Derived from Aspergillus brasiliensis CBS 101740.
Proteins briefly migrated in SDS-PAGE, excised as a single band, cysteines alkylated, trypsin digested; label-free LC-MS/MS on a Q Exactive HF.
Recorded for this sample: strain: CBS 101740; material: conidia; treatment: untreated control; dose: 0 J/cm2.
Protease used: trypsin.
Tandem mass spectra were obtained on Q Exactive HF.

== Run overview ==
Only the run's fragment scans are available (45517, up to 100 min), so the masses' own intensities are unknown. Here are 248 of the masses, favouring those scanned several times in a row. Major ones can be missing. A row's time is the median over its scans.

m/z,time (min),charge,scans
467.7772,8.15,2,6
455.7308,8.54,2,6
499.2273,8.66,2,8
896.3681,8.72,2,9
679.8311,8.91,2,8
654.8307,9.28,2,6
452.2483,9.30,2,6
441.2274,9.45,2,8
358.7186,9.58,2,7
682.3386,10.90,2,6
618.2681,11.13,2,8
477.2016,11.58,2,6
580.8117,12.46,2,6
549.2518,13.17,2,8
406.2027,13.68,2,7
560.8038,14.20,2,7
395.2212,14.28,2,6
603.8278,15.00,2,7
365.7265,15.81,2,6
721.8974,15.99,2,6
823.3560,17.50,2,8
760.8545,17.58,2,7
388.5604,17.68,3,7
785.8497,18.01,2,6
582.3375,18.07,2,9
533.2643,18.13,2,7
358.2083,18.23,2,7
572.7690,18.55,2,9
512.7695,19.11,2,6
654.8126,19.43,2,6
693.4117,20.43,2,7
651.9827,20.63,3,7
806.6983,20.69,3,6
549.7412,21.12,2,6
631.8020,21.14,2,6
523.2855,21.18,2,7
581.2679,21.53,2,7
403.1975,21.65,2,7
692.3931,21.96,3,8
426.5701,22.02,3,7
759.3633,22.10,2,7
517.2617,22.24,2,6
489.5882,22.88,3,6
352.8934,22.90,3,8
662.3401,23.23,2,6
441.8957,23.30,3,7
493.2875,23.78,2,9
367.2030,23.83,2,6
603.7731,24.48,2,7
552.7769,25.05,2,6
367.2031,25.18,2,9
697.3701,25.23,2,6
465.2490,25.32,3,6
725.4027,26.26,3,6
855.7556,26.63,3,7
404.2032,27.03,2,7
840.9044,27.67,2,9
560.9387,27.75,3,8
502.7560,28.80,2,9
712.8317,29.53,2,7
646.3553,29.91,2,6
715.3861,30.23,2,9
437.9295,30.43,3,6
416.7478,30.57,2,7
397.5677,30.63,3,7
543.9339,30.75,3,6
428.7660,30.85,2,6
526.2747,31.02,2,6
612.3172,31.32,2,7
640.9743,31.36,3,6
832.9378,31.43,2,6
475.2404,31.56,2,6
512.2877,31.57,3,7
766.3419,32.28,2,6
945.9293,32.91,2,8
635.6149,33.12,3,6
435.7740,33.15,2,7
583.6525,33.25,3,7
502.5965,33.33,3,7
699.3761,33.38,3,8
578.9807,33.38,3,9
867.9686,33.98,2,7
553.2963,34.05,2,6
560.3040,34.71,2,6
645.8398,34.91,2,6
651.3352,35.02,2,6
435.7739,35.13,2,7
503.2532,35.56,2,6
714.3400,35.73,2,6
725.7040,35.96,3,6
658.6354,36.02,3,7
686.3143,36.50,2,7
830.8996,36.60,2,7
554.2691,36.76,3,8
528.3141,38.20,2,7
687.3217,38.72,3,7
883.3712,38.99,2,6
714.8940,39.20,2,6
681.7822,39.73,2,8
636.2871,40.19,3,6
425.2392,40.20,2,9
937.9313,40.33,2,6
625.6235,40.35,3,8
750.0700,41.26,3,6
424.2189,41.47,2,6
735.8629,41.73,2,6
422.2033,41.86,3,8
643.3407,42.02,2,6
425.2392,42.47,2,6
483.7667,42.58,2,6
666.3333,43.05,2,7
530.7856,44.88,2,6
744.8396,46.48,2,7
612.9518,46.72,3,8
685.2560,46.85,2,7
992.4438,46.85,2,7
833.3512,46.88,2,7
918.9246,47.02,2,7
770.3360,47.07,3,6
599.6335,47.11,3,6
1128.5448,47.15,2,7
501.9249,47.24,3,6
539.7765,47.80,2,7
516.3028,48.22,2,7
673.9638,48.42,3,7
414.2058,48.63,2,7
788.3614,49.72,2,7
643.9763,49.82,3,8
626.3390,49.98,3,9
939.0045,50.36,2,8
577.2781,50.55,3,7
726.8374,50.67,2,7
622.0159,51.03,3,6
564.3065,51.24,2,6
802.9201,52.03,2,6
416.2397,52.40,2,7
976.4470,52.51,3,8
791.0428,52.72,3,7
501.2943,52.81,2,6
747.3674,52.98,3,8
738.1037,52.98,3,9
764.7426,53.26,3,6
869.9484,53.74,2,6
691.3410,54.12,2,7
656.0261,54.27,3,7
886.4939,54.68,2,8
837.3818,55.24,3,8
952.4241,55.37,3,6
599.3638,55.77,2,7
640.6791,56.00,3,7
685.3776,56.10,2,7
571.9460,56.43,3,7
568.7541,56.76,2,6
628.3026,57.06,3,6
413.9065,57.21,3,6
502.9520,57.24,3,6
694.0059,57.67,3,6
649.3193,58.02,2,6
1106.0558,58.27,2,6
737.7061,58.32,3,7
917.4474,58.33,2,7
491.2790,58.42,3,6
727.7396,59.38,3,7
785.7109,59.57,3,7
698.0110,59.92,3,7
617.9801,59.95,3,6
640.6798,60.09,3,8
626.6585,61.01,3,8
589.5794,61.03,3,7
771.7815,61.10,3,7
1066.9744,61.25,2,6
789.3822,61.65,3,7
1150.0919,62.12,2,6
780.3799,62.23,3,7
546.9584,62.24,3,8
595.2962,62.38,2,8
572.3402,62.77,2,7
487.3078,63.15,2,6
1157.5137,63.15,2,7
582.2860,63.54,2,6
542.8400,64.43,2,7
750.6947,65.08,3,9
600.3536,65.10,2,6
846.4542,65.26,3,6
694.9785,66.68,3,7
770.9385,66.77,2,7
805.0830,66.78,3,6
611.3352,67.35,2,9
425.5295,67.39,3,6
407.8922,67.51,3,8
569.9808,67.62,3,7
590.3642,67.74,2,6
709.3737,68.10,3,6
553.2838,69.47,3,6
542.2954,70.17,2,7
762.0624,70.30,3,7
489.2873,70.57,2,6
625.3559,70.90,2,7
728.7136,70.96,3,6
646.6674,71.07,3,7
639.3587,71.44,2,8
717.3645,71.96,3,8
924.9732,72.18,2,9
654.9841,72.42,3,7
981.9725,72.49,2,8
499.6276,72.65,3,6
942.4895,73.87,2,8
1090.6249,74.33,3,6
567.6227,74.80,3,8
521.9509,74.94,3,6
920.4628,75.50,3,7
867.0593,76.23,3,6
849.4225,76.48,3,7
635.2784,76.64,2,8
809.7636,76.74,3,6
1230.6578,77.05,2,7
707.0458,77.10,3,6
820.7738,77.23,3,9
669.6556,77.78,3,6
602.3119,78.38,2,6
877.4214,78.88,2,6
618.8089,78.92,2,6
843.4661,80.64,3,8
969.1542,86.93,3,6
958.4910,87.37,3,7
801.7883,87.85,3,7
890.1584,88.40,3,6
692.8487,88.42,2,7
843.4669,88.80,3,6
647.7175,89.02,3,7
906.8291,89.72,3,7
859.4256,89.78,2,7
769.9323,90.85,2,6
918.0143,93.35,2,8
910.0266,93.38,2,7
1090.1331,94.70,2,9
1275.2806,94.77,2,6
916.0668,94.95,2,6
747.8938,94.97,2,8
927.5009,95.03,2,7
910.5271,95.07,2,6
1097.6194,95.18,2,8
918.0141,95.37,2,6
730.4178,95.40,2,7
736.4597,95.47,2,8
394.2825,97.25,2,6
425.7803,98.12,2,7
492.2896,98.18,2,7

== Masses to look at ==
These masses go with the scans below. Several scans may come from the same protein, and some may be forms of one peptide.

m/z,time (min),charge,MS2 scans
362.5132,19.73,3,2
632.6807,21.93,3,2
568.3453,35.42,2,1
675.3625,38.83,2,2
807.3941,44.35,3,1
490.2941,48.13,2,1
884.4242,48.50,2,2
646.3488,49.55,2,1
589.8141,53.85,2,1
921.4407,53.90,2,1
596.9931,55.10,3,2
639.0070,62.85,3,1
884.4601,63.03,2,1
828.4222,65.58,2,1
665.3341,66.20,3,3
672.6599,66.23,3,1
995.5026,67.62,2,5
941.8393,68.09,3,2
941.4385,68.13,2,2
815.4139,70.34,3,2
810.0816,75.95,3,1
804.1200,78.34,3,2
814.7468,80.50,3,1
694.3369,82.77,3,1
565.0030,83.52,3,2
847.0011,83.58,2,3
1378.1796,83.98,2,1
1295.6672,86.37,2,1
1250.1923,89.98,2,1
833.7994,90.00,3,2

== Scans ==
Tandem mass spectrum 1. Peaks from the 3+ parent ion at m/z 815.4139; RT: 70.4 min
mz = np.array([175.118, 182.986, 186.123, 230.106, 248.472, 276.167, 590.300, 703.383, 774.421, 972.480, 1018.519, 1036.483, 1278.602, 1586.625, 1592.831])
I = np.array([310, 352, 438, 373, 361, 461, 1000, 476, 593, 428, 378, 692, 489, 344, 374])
Candidate: EQGKPLNQASIELDM[Oxidation]AIQWTR
Certainty: 90%
Close rivals: none in contention
Labelled peaks: 175.12 (y1 +R), 276.17 (y2 +T), 590.30 (y4 +QW), 703.38 (y5 +I), 774.42 (y6 +A), 1036.48 (y8 +DM[Oxidation]), 1278.60 (y10 +EL), 972.48 (y8-CH4SO), 186.12 (internal-GK)

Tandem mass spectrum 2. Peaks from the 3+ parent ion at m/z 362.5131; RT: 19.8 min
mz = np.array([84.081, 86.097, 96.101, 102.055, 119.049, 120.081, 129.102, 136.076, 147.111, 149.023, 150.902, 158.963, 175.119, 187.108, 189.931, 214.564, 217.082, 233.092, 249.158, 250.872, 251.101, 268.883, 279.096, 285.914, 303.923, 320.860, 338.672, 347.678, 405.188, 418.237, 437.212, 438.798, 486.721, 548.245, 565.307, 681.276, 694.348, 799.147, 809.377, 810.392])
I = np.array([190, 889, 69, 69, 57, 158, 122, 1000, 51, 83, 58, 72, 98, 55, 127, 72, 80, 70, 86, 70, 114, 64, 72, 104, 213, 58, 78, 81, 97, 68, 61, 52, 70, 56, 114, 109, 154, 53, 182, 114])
Candidate: IYDEFRDK
Certainty: 99%
Close rivals: none in contention
Labelled peaks: 147.11 (y1 +K), 418.24 (y3 +RD), 565.31 (y4 +F), 694.35 (y5 +E), 347.68 (y5++), 809.38 (y6 +D), 405.19 (y6++), 486.72 (y7++ +Y), 129.10 (y1-H2O), 338.67 (y5-H2O++), 249.16 (a2), 251.10 (internal-YD-CO), 279.10 (internal-YD), 548.25 (internal-DEFR), 84.08 (Imm-K-NH3), 86.10 (Imm-L/I), 102.06 (Imm-E), 120.08 (Imm-F), 136.08 (Imm-Y)

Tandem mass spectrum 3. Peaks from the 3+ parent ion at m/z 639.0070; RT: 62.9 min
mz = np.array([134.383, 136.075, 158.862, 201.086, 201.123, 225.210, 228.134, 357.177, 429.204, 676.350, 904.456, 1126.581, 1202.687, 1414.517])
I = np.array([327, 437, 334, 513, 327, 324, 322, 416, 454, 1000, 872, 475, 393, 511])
Candidate: LNEIKNDALDIAEEVTK
Certainty: 90%
Close rivals: none in contention
Labelled peaks: 676.35 (y6), 904.46 (y8 +DI), 228.13 (b2 +LN), 357.18 (b3 +E), 1126.58 (b10), 201.09 (internal-AE), 201.12 (internal-VT)

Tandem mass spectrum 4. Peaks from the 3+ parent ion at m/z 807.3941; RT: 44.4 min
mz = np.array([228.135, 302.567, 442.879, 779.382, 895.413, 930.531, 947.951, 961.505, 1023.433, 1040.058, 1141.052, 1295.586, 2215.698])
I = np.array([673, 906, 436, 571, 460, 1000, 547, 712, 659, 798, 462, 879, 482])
Candidate: QLFHPEM[Oxidation]LISGKEDAANNYAR
Certainty: 60%
Close rivals: none in contention
Labelled peaks: 779.38 (y7), 1023.43 (y9 +ED), 1295.59 (y12 +SGK), 947.95 (y17++)

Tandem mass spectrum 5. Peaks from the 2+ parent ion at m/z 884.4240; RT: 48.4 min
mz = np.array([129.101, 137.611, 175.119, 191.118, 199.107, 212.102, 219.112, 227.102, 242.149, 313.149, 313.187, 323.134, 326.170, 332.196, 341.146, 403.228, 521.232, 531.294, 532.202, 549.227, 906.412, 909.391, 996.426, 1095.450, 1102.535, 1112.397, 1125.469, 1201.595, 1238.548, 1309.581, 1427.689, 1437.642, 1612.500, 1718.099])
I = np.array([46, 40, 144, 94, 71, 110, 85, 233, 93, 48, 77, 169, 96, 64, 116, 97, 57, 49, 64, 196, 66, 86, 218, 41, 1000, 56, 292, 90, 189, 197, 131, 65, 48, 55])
Candidate: EPNPEVPVSTAEDLDR
Certainty: 90%
Close rivals: none in contention
Labelled peaks: 175.12 (y1 +R), 403.23 (y3 +LD), 906.41 (y8), 1102.54 (y10 +PV), 1201.60 (y11 +V), 1427.69 (y13 +PE), 227.10 (b2 +EP), 341.15 (b3 +N), 323.13 (b3-H2O), 549.23 (b5-H2O), 199.11 (a2), 313.15 (a3), 212.10 (internal-PN), 326.17 (internal-PEV)

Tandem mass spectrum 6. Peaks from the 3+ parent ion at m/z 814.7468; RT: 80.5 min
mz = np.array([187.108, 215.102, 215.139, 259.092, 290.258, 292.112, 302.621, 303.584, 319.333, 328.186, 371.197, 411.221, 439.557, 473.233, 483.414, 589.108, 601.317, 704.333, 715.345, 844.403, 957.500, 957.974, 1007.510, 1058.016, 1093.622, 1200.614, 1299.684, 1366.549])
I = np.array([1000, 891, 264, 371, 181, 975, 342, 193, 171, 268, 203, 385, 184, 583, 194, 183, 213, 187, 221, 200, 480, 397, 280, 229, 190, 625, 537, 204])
Candidate: DVLTVEEEEVVSGVLENKPNDK
Certainty: 90%
Close rivals: none in contention
Labelled peaks: 473.23 (y4), 844.40 (y7 +ENK), 957.50 (y8 +L), 1200.61 (y11 +SGV), 1299.68 (y12 +V), 957.97 (y17++), 1007.51 (y18++ +V), 1058.02 (y19++ +T), 215.10 (b2 +DV), 328.19 (b3 +L), 411.22 (b4-H2O), 187.11 (a2), 215.14 (internal-LT), 259.09 (internal-EE)

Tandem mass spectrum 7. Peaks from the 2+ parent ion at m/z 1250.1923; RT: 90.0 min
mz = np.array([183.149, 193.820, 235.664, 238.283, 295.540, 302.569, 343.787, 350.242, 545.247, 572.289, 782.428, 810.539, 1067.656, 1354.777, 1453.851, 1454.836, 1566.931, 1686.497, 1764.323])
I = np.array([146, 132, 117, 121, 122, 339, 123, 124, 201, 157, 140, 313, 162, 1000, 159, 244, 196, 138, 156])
Candidate: YTPIGVC[Carbamidomethyl]AAIVPWNFPVLLAIGK
Certainty: 60%
Close rivals: none in contention
Labelled peaks: 810.54 (y8), 1354.78 (y12), 1453.85 (y13 +V), 1566.93 (y14 +I), 545.25 (internal-PWNF)

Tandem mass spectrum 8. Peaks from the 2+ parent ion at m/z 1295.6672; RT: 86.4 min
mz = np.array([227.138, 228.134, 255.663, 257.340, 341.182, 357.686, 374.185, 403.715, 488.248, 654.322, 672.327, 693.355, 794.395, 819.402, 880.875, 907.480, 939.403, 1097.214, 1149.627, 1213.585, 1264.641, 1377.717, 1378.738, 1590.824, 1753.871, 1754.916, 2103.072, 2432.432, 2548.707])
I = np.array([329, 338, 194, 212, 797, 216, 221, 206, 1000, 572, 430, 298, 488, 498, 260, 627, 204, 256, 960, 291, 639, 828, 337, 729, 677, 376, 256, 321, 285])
Candidate: [Acetyl]-ALNFTTFYNVIDNKLTSTTQTR
Certainty: 90%
Close rivals: none in contention
Labelled peaks: 693.36 (y6), 794.40 (y7 +T), 907.48 (y8 +L), 1149.63 (y10 +NK), 1264.64 (y11 +D), 1377.72 (y12 +I), 1590.82 (y14 +NV), 2103.07 (y18), 227.14 (b2 +[Acetyl]-AL), 341.18 (b3 +N), 488.25 (b4 +F), 1213.59 (b10), 672.33 (b6-H2O), 819.40 (b7-H2O), 228.13 (internal-LN)

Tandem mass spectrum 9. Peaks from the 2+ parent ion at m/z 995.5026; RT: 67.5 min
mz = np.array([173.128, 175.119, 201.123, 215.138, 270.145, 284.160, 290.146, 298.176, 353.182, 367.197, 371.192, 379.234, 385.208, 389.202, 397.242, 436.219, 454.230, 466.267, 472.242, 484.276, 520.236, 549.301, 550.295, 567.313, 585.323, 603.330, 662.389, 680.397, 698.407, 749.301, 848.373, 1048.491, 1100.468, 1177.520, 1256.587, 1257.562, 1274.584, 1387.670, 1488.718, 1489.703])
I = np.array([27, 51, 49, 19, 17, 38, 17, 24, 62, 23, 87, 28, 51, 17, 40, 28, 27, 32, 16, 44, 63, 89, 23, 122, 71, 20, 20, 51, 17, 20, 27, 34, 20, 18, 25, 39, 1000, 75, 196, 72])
Candidate: not identified

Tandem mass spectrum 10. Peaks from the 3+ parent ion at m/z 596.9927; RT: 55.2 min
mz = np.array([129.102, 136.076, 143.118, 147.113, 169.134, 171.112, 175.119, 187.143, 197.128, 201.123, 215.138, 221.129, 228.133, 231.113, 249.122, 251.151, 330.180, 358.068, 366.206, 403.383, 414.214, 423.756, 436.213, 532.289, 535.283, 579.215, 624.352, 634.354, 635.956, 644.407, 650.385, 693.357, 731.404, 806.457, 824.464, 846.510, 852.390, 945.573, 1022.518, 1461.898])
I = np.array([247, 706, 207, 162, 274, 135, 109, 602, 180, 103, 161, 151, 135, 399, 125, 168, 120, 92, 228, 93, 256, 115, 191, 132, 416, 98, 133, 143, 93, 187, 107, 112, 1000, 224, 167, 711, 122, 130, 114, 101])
Candidate: IHYPLISYAPVVSSSR
Certainty: 99%
Close rivals: none in contention
Labelled peaks: 175.12 (y1 +R), 436.21 (y4 +SSS), 535.28 (y5 +V), 634.35 (y6 +V), 731.40 (y7 +P), 366.21 (y7++), 251.15 (b2 +IH), 414.21 (b3 +Y), 624.35 (b5 +PL), 824.46 (b7 +IS), 806.46 (b7-H2O), 169.13 (internal-PV-CO), 197.13 (internal-PV), 201.12 (internal-IS), 136.08 (Imm-Y)

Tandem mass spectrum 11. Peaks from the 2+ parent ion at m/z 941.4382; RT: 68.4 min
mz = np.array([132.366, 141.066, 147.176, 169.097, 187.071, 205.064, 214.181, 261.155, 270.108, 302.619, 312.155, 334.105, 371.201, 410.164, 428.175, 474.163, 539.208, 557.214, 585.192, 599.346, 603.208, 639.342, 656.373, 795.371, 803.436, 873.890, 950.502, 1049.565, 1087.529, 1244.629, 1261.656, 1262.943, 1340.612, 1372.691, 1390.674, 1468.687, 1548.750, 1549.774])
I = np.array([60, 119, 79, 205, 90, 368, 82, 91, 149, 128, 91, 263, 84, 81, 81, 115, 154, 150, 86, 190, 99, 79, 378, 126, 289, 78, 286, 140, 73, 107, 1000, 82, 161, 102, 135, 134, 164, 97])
Candidate: M[Oxidation]GEGTEPDVFFGPLQNK
Certainty: 99%
Close rivals: none in contention
Labelled peaks: 261.16 (y2 +NK), 599.35 (y5 +PLQ), 656.37 (y6 +G), 803.44 (y7 +F), 950.50 (y8 +F), 1049.57 (y9 +V), 1261.66 (y11 +PD), 1390.67 (y12 +E), 1548.75 (y14 +GT), 205.06 (b2 +M[Oxidation]G), 334.11 (b3 +E), 371.20 (y3-H2O), 639.34 (y6-NH3), 1244.63 (y11-NH3), 1372.69 (y12-H2O), 141.07 (b2-CH4SO), 270.11 (b3-CH4SO), 428.18 (b5-CH4SO), 474.16 (b5-H2O), 557.21 (b6-CH4SO), 603.21 (b6-H2O), 187.07 (internal-GE), 312.16 (internal-PDV)

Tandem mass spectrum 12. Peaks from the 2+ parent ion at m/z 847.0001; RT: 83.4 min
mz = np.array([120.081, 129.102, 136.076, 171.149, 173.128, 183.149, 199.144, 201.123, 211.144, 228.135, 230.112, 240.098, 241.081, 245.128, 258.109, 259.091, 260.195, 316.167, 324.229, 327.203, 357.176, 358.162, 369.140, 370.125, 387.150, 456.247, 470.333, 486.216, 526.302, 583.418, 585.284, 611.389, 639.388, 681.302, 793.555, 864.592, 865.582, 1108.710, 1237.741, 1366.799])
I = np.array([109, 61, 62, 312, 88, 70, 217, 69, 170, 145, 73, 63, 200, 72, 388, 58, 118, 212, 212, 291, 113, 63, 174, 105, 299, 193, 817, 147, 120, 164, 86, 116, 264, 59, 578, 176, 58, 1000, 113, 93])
Candidate: VVQEEPFAPILPLLK
Certainty: 99%
Close rivals: none in contention
Labelled peaks: 260.20 (y2 +LK), 470.33 (y4 +PL), 583.42 (y5 +L), 793.56 (y7 +PI), 864.59 (y8 +A), 1108.71 (y10 +PF), 1366.80 (y12 +EE), 199.14 (b2 +VV), 327.20 (b3 +Q), 456.25 (b4 +E), 585.28 (b5 +E), 129.10 (y1-H2O), 171.15 (a2), 183.15 (internal-PI-CO), 211.14 (internal-PI), 228.14 (internal-VQ), 230.11 (internal-QE-CO), 240.10 (internal-QE-H2O), 241.08 (internal-EE-H2O), 245.13 (internal-PF), 258.11 (internal-QE), 259.09 (internal-EE), 316.17 (internal-PFA), 324.23 (internal-PIL), 357.18 (internal-VQE), 369.14 (internal-QEE-H2O), 387.15 (internal-QEE), 486.22 (internal-VQEE), 526.30 (internal-PFAPI), 639.39 (internal-PFAPIL), 120.08 (Imm-F)

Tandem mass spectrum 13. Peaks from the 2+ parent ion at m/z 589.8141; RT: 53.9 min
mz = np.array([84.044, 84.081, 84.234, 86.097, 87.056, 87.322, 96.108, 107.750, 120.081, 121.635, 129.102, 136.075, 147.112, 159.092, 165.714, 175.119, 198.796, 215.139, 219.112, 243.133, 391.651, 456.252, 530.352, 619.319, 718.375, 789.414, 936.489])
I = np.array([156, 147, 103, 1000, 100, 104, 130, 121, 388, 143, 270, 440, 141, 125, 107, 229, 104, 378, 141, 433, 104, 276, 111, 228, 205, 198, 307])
Candidate: LEFAVYPSPR
Certainty: 99%
Close rivals: none in contention
Labelled peaks: 175.12 (y1 +R), 456.25 (y4 +PSP), 619.32 (y5 +Y), 718.38 (y6 +V), 789.41 (y7 +A), 936.49 (y8 +F), 243.13 (b2 +LE), 215.14 (a2), 219.11 (internal-FA), 84.04 (Imm-E-H2O), 86.10 (Imm-L/I), 120.08 (Imm-F), 136.08 (Imm-Y)

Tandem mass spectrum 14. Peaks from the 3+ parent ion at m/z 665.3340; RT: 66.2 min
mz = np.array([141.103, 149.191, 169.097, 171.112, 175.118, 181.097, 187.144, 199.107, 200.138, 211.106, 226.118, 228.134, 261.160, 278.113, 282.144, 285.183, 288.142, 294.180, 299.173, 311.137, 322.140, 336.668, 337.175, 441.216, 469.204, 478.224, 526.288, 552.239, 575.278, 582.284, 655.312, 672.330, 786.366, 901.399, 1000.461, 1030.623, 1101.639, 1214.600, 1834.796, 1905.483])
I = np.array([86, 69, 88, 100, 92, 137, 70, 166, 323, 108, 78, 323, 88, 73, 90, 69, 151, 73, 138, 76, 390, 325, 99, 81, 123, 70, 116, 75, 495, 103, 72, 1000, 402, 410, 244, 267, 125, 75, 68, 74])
Candidate: TGYFITPTIVDNPPESSR
Certainty: 99%
Close rivals: none in contention
Labelled peaks: 175.12 (y1 +R), 478.22 (y4 +ESS), 575.28 (y5 +P), 288.14 (y5++), 672.33 (y6 +P), 336.67 (y6++), 786.37 (y7 +N), 901.40 (y8 +D), 1000.46 (y9 +V), 1214.60 (y11 +TI), 322.14 (b3 +TGY), 469.20 (b4 +F), 582.28 (b5 +I), 171.11 (internal-TP-CO), 181.10 (internal-TP-H2O), 199.11 (internal-TP), 261.16 (internal-FI), 311.14 (internal-YF), 526.29 (internal-PTIVD)

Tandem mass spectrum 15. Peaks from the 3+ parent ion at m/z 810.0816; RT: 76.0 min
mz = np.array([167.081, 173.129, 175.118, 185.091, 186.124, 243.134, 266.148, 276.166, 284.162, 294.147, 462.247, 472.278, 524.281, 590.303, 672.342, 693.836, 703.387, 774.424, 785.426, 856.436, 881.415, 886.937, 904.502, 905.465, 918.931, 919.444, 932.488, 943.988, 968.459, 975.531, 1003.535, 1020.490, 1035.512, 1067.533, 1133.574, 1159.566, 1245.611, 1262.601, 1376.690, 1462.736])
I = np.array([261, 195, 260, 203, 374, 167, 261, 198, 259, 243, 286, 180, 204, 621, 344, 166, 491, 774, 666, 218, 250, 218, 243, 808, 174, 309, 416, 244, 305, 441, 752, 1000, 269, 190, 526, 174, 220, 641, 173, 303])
Relative to scan 1, the neutral mass is about 16.00 Da lighter. Recurring here: scan 1's y1, y2, y4, y5 and y6. Moved by the same mass: scan 1's y8 to 1020.49.
Candidate: EQGKPLNQASIELDMAIQWTR
Certainty: 99%
Close rivals: none in contention
Labelled peaks: 175.12 (y1 +R), 276.17 (y2 +T), 462.25 (y3 +W), 590.30 (y4 +Q), 703.39 (y5 +I), 774.42 (y6 +A), 905.47 (y7 +M), 1020.49 (y8 +D), 1133.57 (y9 +L), 1462.74 (y12 +SIE), 1035.51 (b10-H2O), 186.12 (internal-GK), 243.13 (internal-IE), 524.28 (internal-PLNQA)

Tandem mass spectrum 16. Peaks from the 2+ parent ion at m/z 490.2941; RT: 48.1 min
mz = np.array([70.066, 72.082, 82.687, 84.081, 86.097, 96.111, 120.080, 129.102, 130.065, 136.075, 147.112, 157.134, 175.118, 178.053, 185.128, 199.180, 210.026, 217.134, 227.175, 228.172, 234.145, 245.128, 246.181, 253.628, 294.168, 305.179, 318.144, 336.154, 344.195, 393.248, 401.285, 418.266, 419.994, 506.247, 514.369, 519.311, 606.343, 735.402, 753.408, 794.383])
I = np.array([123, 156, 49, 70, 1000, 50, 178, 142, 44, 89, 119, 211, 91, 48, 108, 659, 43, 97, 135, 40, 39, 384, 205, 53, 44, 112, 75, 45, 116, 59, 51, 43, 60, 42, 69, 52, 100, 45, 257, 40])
Candidate: LIFSTIASK
Certainty: 99%
Close rivals: none in contention
Labelled peaks: 147.11 (y1 +K), 234.15 (y2 +S), 305.18 (y3 +A), 418.27 (y4 +I), 519.31 (y5 +T), 606.34 (y6 +S), 753.41 (y7 +F), 227.18 (b2 +LI), 129.10 (y1-H2O), 735.40 (y7-H2O), 199.18 (a2), 157.13 (internal-IA-CO), 185.13 (internal-IA), 318.14 (internal-FST-H2O), 336.15 (internal-FST), 84.08 (Imm-K-NH3), 86.10 (Imm-L/I), 120.08 (Imm-F)

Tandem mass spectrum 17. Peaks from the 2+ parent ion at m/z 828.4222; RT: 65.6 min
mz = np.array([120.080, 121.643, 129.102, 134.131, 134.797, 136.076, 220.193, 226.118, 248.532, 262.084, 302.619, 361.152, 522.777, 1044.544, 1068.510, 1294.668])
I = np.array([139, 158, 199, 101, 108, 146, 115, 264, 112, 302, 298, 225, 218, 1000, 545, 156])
Candidate: NM[Oxidation]VLLPDNAFYVSR selected as M+1
Certainty: 60%
Close rivals: none in contention
Labelled peaks: 1068.51 (y9), 1294.67 (y11 +LL), 262.08 (b2 +NM[Oxidation]), 361.15 (b3 +V), 120.08 (Imm-F), 136.08 (Imm-Y)

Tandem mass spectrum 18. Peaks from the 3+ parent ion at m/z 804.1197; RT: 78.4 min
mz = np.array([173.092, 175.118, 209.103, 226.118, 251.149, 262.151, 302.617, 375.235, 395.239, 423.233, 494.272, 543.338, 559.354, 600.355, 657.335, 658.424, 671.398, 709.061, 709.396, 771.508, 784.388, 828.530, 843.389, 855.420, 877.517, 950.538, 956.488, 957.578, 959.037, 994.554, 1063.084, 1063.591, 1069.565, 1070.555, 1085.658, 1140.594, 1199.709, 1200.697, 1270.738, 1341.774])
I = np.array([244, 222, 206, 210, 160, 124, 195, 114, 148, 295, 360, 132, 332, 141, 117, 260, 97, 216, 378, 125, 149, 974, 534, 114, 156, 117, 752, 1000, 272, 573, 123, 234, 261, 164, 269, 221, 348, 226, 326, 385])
Candidate: TAIHAYADLIAANKEGLVALLSR
Certainty: 99%
Close rivals: none in contention
Labelled peaks: 175.12 (y1 +R), 262.15 (y2 +S), 375.24 (y3 +L), 559.35 (y5 +AL), 658.42 (y6 +V), 771.51 (y7 +L), 828.53 (y8 +G), 957.58 (y9 +E), 1085.66 (y10 +K), 543.34 (y10++), 1199.71 (y11 +N), 600.36 (y11++), 1270.74 (y12 +A), 1341.77 (y13 +A), 671.40 (y13++), 877.52 (y17++), 959.04 (y18++ +Y), 994.55 (y19++ +A), 1063.08 (y20++ +H), 709.06 (y20+++), 173.09 (b2 +TA), 423.23 (b4 +IH), 494.27 (b5 +A), 657.34 (b6 +Y), 843.39 (b8 +AD), 956.49 (b9 +L), 1069.57 (b10 +I), 1140.59 (b11 +A), 950.54 (y18-NH3++), 395.24 (a4), 209.10 (internal-HA), 251.15 (internal-IH), 709.40 (y20+++ 13C), 1063.59 (y20++ 13C)

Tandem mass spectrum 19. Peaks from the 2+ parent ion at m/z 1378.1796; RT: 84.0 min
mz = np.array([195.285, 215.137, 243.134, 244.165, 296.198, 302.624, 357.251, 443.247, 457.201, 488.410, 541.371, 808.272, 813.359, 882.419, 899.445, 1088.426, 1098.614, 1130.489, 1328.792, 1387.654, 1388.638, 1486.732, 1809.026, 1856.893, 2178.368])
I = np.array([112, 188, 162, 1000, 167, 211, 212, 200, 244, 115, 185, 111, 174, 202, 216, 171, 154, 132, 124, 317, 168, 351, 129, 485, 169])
Candidate: VTLELGGNDPC[Carbamidomethyl]IVC[Carbamidomethyl]EDVDIDAIIPK
Certainty: 90%
Close rivals: none in contention
Labelled peaks: 244.17 (y2 +PK), 357.25 (y3 +I), 541.37 (y5 +AI), 1098.61 (y10), 1387.65 (y12 +C[Carbamidomethyl]E), 1486.73 (y13 +V), 1856.89 (y16 +PC[Carbamidomethyl]I), 443.25 (b4), 899.45 (b9), 296.20 (b3-H2O), 882.42 (b9-NH3), 215.14 (internal-TL), 243.13 (internal-LE)

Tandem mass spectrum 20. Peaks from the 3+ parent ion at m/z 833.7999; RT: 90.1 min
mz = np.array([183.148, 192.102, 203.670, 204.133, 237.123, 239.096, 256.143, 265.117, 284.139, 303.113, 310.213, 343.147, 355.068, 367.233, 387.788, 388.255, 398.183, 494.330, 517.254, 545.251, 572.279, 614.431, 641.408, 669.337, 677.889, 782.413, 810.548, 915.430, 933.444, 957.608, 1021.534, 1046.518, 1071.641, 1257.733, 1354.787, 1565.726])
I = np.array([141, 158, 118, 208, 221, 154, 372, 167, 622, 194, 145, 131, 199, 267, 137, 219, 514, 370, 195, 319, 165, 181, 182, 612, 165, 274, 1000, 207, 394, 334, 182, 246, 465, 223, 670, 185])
Candidate: YTPIGVC[Carbamidomethyl]AAIVPWNFPVLLAIGK
Certainty: 99%
Close rivals: none in contention
Labelled peaks: 204.13 (y2 +GK), 388.26 (y4 +AI), 614.43 (y6 +LL), 810.55 (y8 +PV), 957.61 (y9 +F), 1071.64 (y10 +N), 1257.73 (y11 +W), 1354.79 (y12 +P), 677.89 (y12++), 265.12 (b2 +YT), 933.44 (b9), 1046.52 (b10 +I), 915.43 (b9-H2O), 237.12 (a2), 256.14 (internal-PW-CO), 284.14 (internal-PW), 303.11 (internal-C[Carbamidomethyl]AA), 310.21 (internal-IVP), 367.23 (internal-PIGV), 398.18 (internal-PWN), 494.33 (internal-PVLLA), 545.25 (internal-PWNF)

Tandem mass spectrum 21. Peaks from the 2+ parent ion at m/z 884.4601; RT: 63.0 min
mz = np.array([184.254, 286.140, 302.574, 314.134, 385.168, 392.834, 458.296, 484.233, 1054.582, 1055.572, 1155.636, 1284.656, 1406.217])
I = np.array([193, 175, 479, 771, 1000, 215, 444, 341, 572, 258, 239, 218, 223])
Candidate: [Acetyl]-GDVAVETPANNVTPLTK
Certainty: 90%
Close rivals: none in contention
Labelled peaks: 458.30 (y4), 1054.58 (y10), 1155.64 (y11 +T), 1284.66 (y12 +E), 314.13 (b3 +[Acetyl]-GDV), 385.17 (b4 +A), 484.23 (b5 +V), 286.14 (a3)

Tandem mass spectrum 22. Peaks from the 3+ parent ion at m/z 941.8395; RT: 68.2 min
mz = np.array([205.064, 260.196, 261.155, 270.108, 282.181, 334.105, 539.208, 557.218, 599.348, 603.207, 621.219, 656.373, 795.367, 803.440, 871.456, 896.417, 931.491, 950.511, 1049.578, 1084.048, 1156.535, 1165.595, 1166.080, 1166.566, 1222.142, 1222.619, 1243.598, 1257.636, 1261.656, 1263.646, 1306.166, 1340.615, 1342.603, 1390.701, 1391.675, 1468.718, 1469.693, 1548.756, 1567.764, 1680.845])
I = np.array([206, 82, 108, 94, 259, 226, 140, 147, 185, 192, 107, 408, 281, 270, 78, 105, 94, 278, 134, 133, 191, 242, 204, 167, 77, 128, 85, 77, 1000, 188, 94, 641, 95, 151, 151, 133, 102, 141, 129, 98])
Candidate: IVPAIYTGNTIIVKPSPYTPYC[Carbamidomethyl]DLK
Certainty: 99%
Close rivals: none in contention
Labelled peaks: 260.20 (y2 +LK), 795.37 (y6), 896.42 (y7 +T), 1156.54 (y9 +PY), 1340.62 (y11 +PS), 1468.72 (y12 +K), 1567.76 (y13 +V), 1680.85 (y14 +I), 1084.05 (y19++), 1165.60 (y20++ +Y), 1222.14 (y21++ +I), 1257.64 (y22++ +A), 1306.17 (y23++ +P), 282.18 (internal-PAI)
Apparently also in the isolation window: M[Oxidation]GEGTEPDVFFGPLQNK [z=2] - 205.06 (b2), 261.16 (y2), 334.11 (b3), 599.35 (y5), 621.22 (b6), 656.37 (y6), 803.44 (y7), 950.51 (y8), 1049.58 (y9), 1261.66 (y11), 1390.70 (y12), 1548.76 (y14)

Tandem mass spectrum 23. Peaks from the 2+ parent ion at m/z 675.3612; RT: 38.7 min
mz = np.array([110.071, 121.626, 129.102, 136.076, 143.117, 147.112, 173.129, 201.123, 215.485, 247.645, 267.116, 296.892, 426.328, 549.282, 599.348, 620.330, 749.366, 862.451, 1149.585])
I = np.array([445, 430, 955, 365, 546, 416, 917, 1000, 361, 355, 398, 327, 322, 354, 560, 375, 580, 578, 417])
Candidate: VTSSLLEASSVEK
Certainty: 99%
Close rivals: none in contention
Labelled peaks: 147.11 (y1 +K), 549.28 (y5), 620.33 (y6 +A), 749.37 (y7 +E), 862.45 (y8 +L), 1149.59 (y11 +SSL), 201.12 (b2 +VT), 129.10 (y1-H2O), 173.13 (a2)

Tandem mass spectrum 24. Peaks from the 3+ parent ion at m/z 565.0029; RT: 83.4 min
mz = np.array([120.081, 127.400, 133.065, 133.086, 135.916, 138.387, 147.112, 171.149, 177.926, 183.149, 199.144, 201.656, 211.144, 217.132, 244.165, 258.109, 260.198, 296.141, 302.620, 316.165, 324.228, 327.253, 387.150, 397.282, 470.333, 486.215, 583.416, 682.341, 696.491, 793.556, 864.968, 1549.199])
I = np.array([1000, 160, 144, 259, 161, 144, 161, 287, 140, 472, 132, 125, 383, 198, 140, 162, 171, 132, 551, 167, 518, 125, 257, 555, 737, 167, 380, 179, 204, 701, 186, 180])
The same neutral mass as scan 12, at another charge and at about the same time. The peaks in common include scan 12's b2, y2, y4, y5 and y7.
Candidate: VVQEEPFAPILPLLK
Certainty: 99%
Close rivals: none in contention
Labelled peaks: 147.11 (y1 +K), 260.20 (y2 +L), 470.33 (y4 +PL), 583.42 (y5 +L), 696.49 (y6 +I), 793.56 (y7 +P), 397.28 (y7++), 199.14 (b2 +VV), 682.34 (b6), 171.15 (a2), 183.15 (internal-PI-CO), 211.14 (internal-PI), 258.11 (internal-QE), 316.17 (internal-PFA), 324.23 (internal-PIL), 387.15 (internal-QEE), 120.08 (Imm-F)

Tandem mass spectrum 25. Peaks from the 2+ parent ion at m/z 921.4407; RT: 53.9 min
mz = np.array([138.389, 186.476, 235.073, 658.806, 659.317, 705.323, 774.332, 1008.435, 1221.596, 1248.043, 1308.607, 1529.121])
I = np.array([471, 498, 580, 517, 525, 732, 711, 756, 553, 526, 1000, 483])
Candidate: SVSM[Oxidation]LSNTTSISEAWGR
Certainty: 60%
Close rivals: none in contention
Labelled peaks: 705.32 (y6), 1221.60 (y11), 1308.61 (y12 +S)

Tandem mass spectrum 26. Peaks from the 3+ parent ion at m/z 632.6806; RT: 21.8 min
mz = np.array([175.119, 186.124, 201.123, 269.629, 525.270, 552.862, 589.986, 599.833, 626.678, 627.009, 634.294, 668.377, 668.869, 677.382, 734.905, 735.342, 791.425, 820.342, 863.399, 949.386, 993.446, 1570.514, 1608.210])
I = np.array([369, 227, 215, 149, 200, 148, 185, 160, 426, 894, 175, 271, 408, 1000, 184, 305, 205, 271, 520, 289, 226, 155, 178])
Candidate: no reliable match

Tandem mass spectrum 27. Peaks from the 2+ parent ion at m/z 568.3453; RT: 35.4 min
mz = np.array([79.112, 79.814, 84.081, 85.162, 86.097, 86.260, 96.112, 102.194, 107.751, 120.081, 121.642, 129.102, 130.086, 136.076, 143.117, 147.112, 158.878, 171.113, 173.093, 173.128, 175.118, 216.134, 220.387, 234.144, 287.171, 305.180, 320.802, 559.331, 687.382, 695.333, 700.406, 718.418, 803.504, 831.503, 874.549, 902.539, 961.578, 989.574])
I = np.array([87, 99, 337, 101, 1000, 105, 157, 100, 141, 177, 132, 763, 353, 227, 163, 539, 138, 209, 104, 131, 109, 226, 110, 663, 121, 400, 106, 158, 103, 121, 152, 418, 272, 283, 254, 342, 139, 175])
Against scan 16, the neutral mass is about 156.10 Da heavier. Shared peaks include that scan's y1, y2 and y3.
Candidate: RLIFSTIASK
Certainty: 90%
Close rivals: none in contention
Labelled peaks: 147.11 (y1 +K), 234.14 (y2 +S), 305.18 (y3 +A), 718.42 (b6), 831.50 (b7 +I), 902.54 (b8 +A), 989.57 (b9 +S), 129.10 (y1-H2O), 130.09 (y1-NH3), 216.13 (y2-H2O), 287.17 (y3-H2O), 961.58 (y9-H2O), 700.41 (b6-H2O), 803.50 (a7), 874.55 (a8), 559.33 (p-H2O++), 84.08 (Imm-K-NH3), 86.10 (Imm-L/I), 120.08 (Imm-F)

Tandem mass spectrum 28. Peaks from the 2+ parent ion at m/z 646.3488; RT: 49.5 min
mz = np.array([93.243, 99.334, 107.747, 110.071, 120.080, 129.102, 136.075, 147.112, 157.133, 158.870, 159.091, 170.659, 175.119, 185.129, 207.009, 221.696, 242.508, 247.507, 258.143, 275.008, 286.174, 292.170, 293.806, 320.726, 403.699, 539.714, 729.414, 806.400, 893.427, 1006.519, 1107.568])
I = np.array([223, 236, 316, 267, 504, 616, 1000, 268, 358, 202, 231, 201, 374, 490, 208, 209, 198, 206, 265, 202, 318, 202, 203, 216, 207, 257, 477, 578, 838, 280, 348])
Candidate: IATLSPELYER
Certainty: 99%
Close rivals: none in contention
Labelled peaks: 175.12 (y1 +R), 806.40 (y6), 403.70 (y6++), 893.43 (y7 +S), 1006.52 (y8 +L), 1107.57 (y9 +T), 185.13 (b2 +IA), 286.17 (b3 +T), 157.13 (a2), 136.08 (Imm-Y)

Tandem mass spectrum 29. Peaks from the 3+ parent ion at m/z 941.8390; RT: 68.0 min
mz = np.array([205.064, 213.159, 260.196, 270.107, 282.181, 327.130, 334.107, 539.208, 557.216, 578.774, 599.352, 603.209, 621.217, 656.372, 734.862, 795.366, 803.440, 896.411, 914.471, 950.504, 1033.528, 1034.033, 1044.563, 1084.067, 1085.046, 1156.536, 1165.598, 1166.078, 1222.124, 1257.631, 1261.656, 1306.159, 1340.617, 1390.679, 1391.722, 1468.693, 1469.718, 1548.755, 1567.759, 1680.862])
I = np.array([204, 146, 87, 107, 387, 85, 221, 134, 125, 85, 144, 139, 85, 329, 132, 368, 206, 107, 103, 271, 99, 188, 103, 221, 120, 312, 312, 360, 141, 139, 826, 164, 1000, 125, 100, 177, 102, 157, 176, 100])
The same precursor as scan 22 and at about the same time. Recurring here: that scan's y12, y13, y14, y19++, y20++, y21++, y22++ and y23++.
Candidate: IVPAIYTGNTIIVKPSPYTPYC[Carbamidomethyl]DLK
Certainty: 99%
Close rivals: none in contention
Labelled peaks: 260.20 (y2 +LK), 795.37 (y6), 896.41 (y7 +T), 1156.54 (y9 +PY), 578.77 (y9++), 1340.62 (y11 +PS), 1468.69 (y12 +K), 734.86 (y12++), 1567.76 (y13 +V), 1680.86 (y14 +I), 1033.53 (y18++), 1084.07 (y19++ +T), 1165.60 (y20++ +Y), 1222.12 (y21++ +I), 1257.63 (y22++ +A), 1306.16 (y23++ +P), 213.16 (b2 +IV), 282.18 (internal-PAI), 1034.03 (y18++ 13C)
Apparently also in the isolation window: M[Oxidation]GEGTEPDVFFGPLQNK [z=2] - 205.06 (b2), 334.11 (b3), 599.35 (y5), 621.22 (b6), 656.37 (y6), 803.44 (y7), 950.50 (y8), 1261.66 (y11), 1548.76 (y14)

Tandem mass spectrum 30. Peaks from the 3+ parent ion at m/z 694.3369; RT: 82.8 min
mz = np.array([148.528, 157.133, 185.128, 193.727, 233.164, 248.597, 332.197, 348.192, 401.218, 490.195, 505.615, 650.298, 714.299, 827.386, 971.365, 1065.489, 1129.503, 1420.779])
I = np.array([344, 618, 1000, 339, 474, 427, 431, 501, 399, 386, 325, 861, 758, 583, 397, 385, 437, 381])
Candidate: IAFLSFLC[Carbamidomethyl]SSQIC[Carbamidomethyl]M[Oxidation]M[Oxidation]IK
Certainty: 90%
Close rivals: none in contention
Labelled peaks: 714.30 (y5), 827.39 (y6 +I), 1129.50 (y9 +SSQ), 185.13 (b2 +IA), 332.20 (b3 +F), 650.30 (y5-CH4SO), 157.13 (a2), 348.19 (internal-FLS)

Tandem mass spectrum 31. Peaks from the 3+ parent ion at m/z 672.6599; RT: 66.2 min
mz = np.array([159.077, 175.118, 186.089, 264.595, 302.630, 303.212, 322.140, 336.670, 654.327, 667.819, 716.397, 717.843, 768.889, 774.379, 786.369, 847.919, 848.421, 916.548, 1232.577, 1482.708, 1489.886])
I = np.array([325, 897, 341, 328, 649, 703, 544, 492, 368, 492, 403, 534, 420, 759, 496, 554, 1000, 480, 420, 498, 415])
Candidate: TGYFITPTIVDNPPESSR plus a sodium ion in place of a proton (+21.982 Da), site not determined
Certainty: 40%
Close rivals: none in contention
Labelled peaks: 175.12 (y1 +R), 336.67 (y6++), 786.37 (y7 +N), 717.84 (y13++), 774.38 (y14++ +I), 847.92 (y15++ +F), 159.08 (b2 +TG), 322.14 (b3 +Y), 654.33 (y6-H2O), 848.42 (y15++ 13C)

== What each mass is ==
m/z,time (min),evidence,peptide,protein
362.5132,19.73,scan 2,IYDEFRDK,aldehyde dehydrogenase (NAD(+)) (A0A1L9UZG1)
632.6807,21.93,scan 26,no label,-
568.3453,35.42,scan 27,RLIFSTIASK,26S proteasome regulatory subunit 6B homolog (A0A1L9UWL8)
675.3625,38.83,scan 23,VTSSLLEASSVEK,Proteasome subunit alpha type (A0A1L9UXY0)
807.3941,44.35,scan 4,QLFHPEM[Oxidation]LISGKEDAANNYAR (uncertain),"Tubulin alpha chain (A0A1L9UBJ2), if the peptide is right"
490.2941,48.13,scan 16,LIFSTIASK,26S proteasome regulatory subunit 6B homolog (A0A1L9UWL8)
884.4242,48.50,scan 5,EPNPEVPVSTAEDLDR,aldehyde dehydrogenase (NAD(+)) (A0A1L9UZG1)
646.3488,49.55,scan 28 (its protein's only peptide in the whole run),IATLSPELYER,Aminotransferase class I/classII large domain-containing protein (A0A1L9UH41) (rests on one peptide)
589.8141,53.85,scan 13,LEFAVYPSPR,Tubulin alpha chain (A0A1L9UBJ2)
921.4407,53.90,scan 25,SVSM[Oxidation]LSNTTSISEAWGR (uncertain),"Tubulin alpha chain (A0A1L9UBJ2), if the peptide is right"
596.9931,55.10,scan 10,IHYPLISYAPVVSSSR,Tubulin alpha chain (A0A1L9UBJ2)
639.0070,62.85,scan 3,LNEIKNDALDIAEEVTK,RFX-type winged-helix domain-containing protein (A0A1L9V122)
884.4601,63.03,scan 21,[Acetyl]-GDVAVETPANNVTPLTK,26S proteasome regulatory subunit 6B homolog (A0A1L9UWL8)
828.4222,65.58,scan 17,NM[Oxidation]VLLPDNAFYVSR selected as M+1 (uncertain),"RFX-type winged-helix domain-containing protein (A0A1L9V122), if the peptide is right"
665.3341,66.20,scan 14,TGYFITPTIVDNPPESSR,aldehyde dehydrogenase (NAD(+)) (A0A1L9UZG1)
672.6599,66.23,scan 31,TGYFITPTIVDNPPESSR + a sodium ion in place of a proton (+21.982 Da) (site open) (only a guess),"aldehyde dehydrogenase (NAD(+)) (A0A1L9UZG1), if the peptide is right"
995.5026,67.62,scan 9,no label,-
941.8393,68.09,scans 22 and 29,IVPAIYTGNTIIVKPSPYTPYC[Carbamidomethyl]DLK,aldehyde dehydrogenase (NAD(+)) (A0A1L9UZG1)
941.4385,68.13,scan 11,M[Oxidation]GEGTEPDVFFGPLQNK,aldehyde dehydrogenase (NAD(+)) (A0A1L9UZG1)
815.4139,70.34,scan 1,EQGKPLNQASIELDM[Oxidation]AIQWTR,aldehyde dehydrogenase (NAD(+)) (A0A1L9UZG1)
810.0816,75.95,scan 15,EQGKPLNQASIELDMAIQWTR,aldehyde dehydrogenase (NAD(+)) (A0A1L9UZG1)
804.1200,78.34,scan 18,TAIHAYADLIAANKEGLVALLSR,aldehyde dehydrogenase (NAD(+)) (A0A1L9UZG1)
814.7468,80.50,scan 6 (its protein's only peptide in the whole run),DVLTVEEEEVVSGVLENKPNDK,Uncharacterized protein (A0A1L9UG70) (rests on one peptide)
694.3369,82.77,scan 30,IAFLSFLC[Carbamidomethyl]SSQIC[Carbamidomethyl]M[Oxidation]M[Oxidation]IK,aldehyde dehydrogenase (NAD(+)) (A0A1L9UZG1)
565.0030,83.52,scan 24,VVQEEPFAPILPLLK,aldehyde dehydrogenase (NAD(+)) (A0A1L9UZG1)
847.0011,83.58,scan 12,VVQEEPFAPILPLLK,aldehyde dehydrogenase (NAD(+)) (A0A1L9UZG1)
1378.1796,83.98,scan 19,VTLELGGNDPC[Carbamidomethyl]IVC[Carbamidomethyl]EDVDIDAIIPK,aldehyde dehydrogenase (NAD(+)) (A0A1L9UZG1)
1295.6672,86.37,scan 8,[Acetyl]-ALNFTTFYNVIDNKLTSTTQTR,aldehyde dehydrogenase (NAD(+)) (A0A1L9UZG1)
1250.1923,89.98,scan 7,YTPIGVC[Carbamidomethyl]AAIVPWNFPVLLAIGK (uncertain),"aldehyde dehydrogenase (NAD(+)) (A0A1L9UZG1), if the peptide is right"
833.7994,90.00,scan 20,YTPIGVC[Carbamidomethyl]AAIVPWNFPVLLAIGK,aldehyde dehydrogenase (NAD(+)) (A0A1L9UZG1)

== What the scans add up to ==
- Scans 1, 2, 5, 8, 11, 12, 14, 15, 18, 19, 20, 22, 24, 29 and 30: 12 peptides of aldehyde dehydrogenase (NAD(+)) (ASPBRDRAFT_50012, A0A1L9UZG1). These scans cover residues 2-23, 32-47, 69-112, 136-183, 242-283, 291-298, 308-324 and 354-386 of its 473 residues. Scans 7 and 31 may belong here too.
- Scans 10 and 13: 2 peptides of Tubulin alpha chain (ASPBRDRAFT_57527, A0A1L9UBJ2). These scans cover residues 174-183 and 272-287 of its 456 residues. Scans 4 and 25 may belong here too.
- Scans 16, 21 and 27: 3 peptides of 26S proteasome regulatory subunit 6B homolog (ASPBRDRAFT_51768, A0A1L9UWL8). These scans cover residues 2-18 and 344-353 of its 486 residues.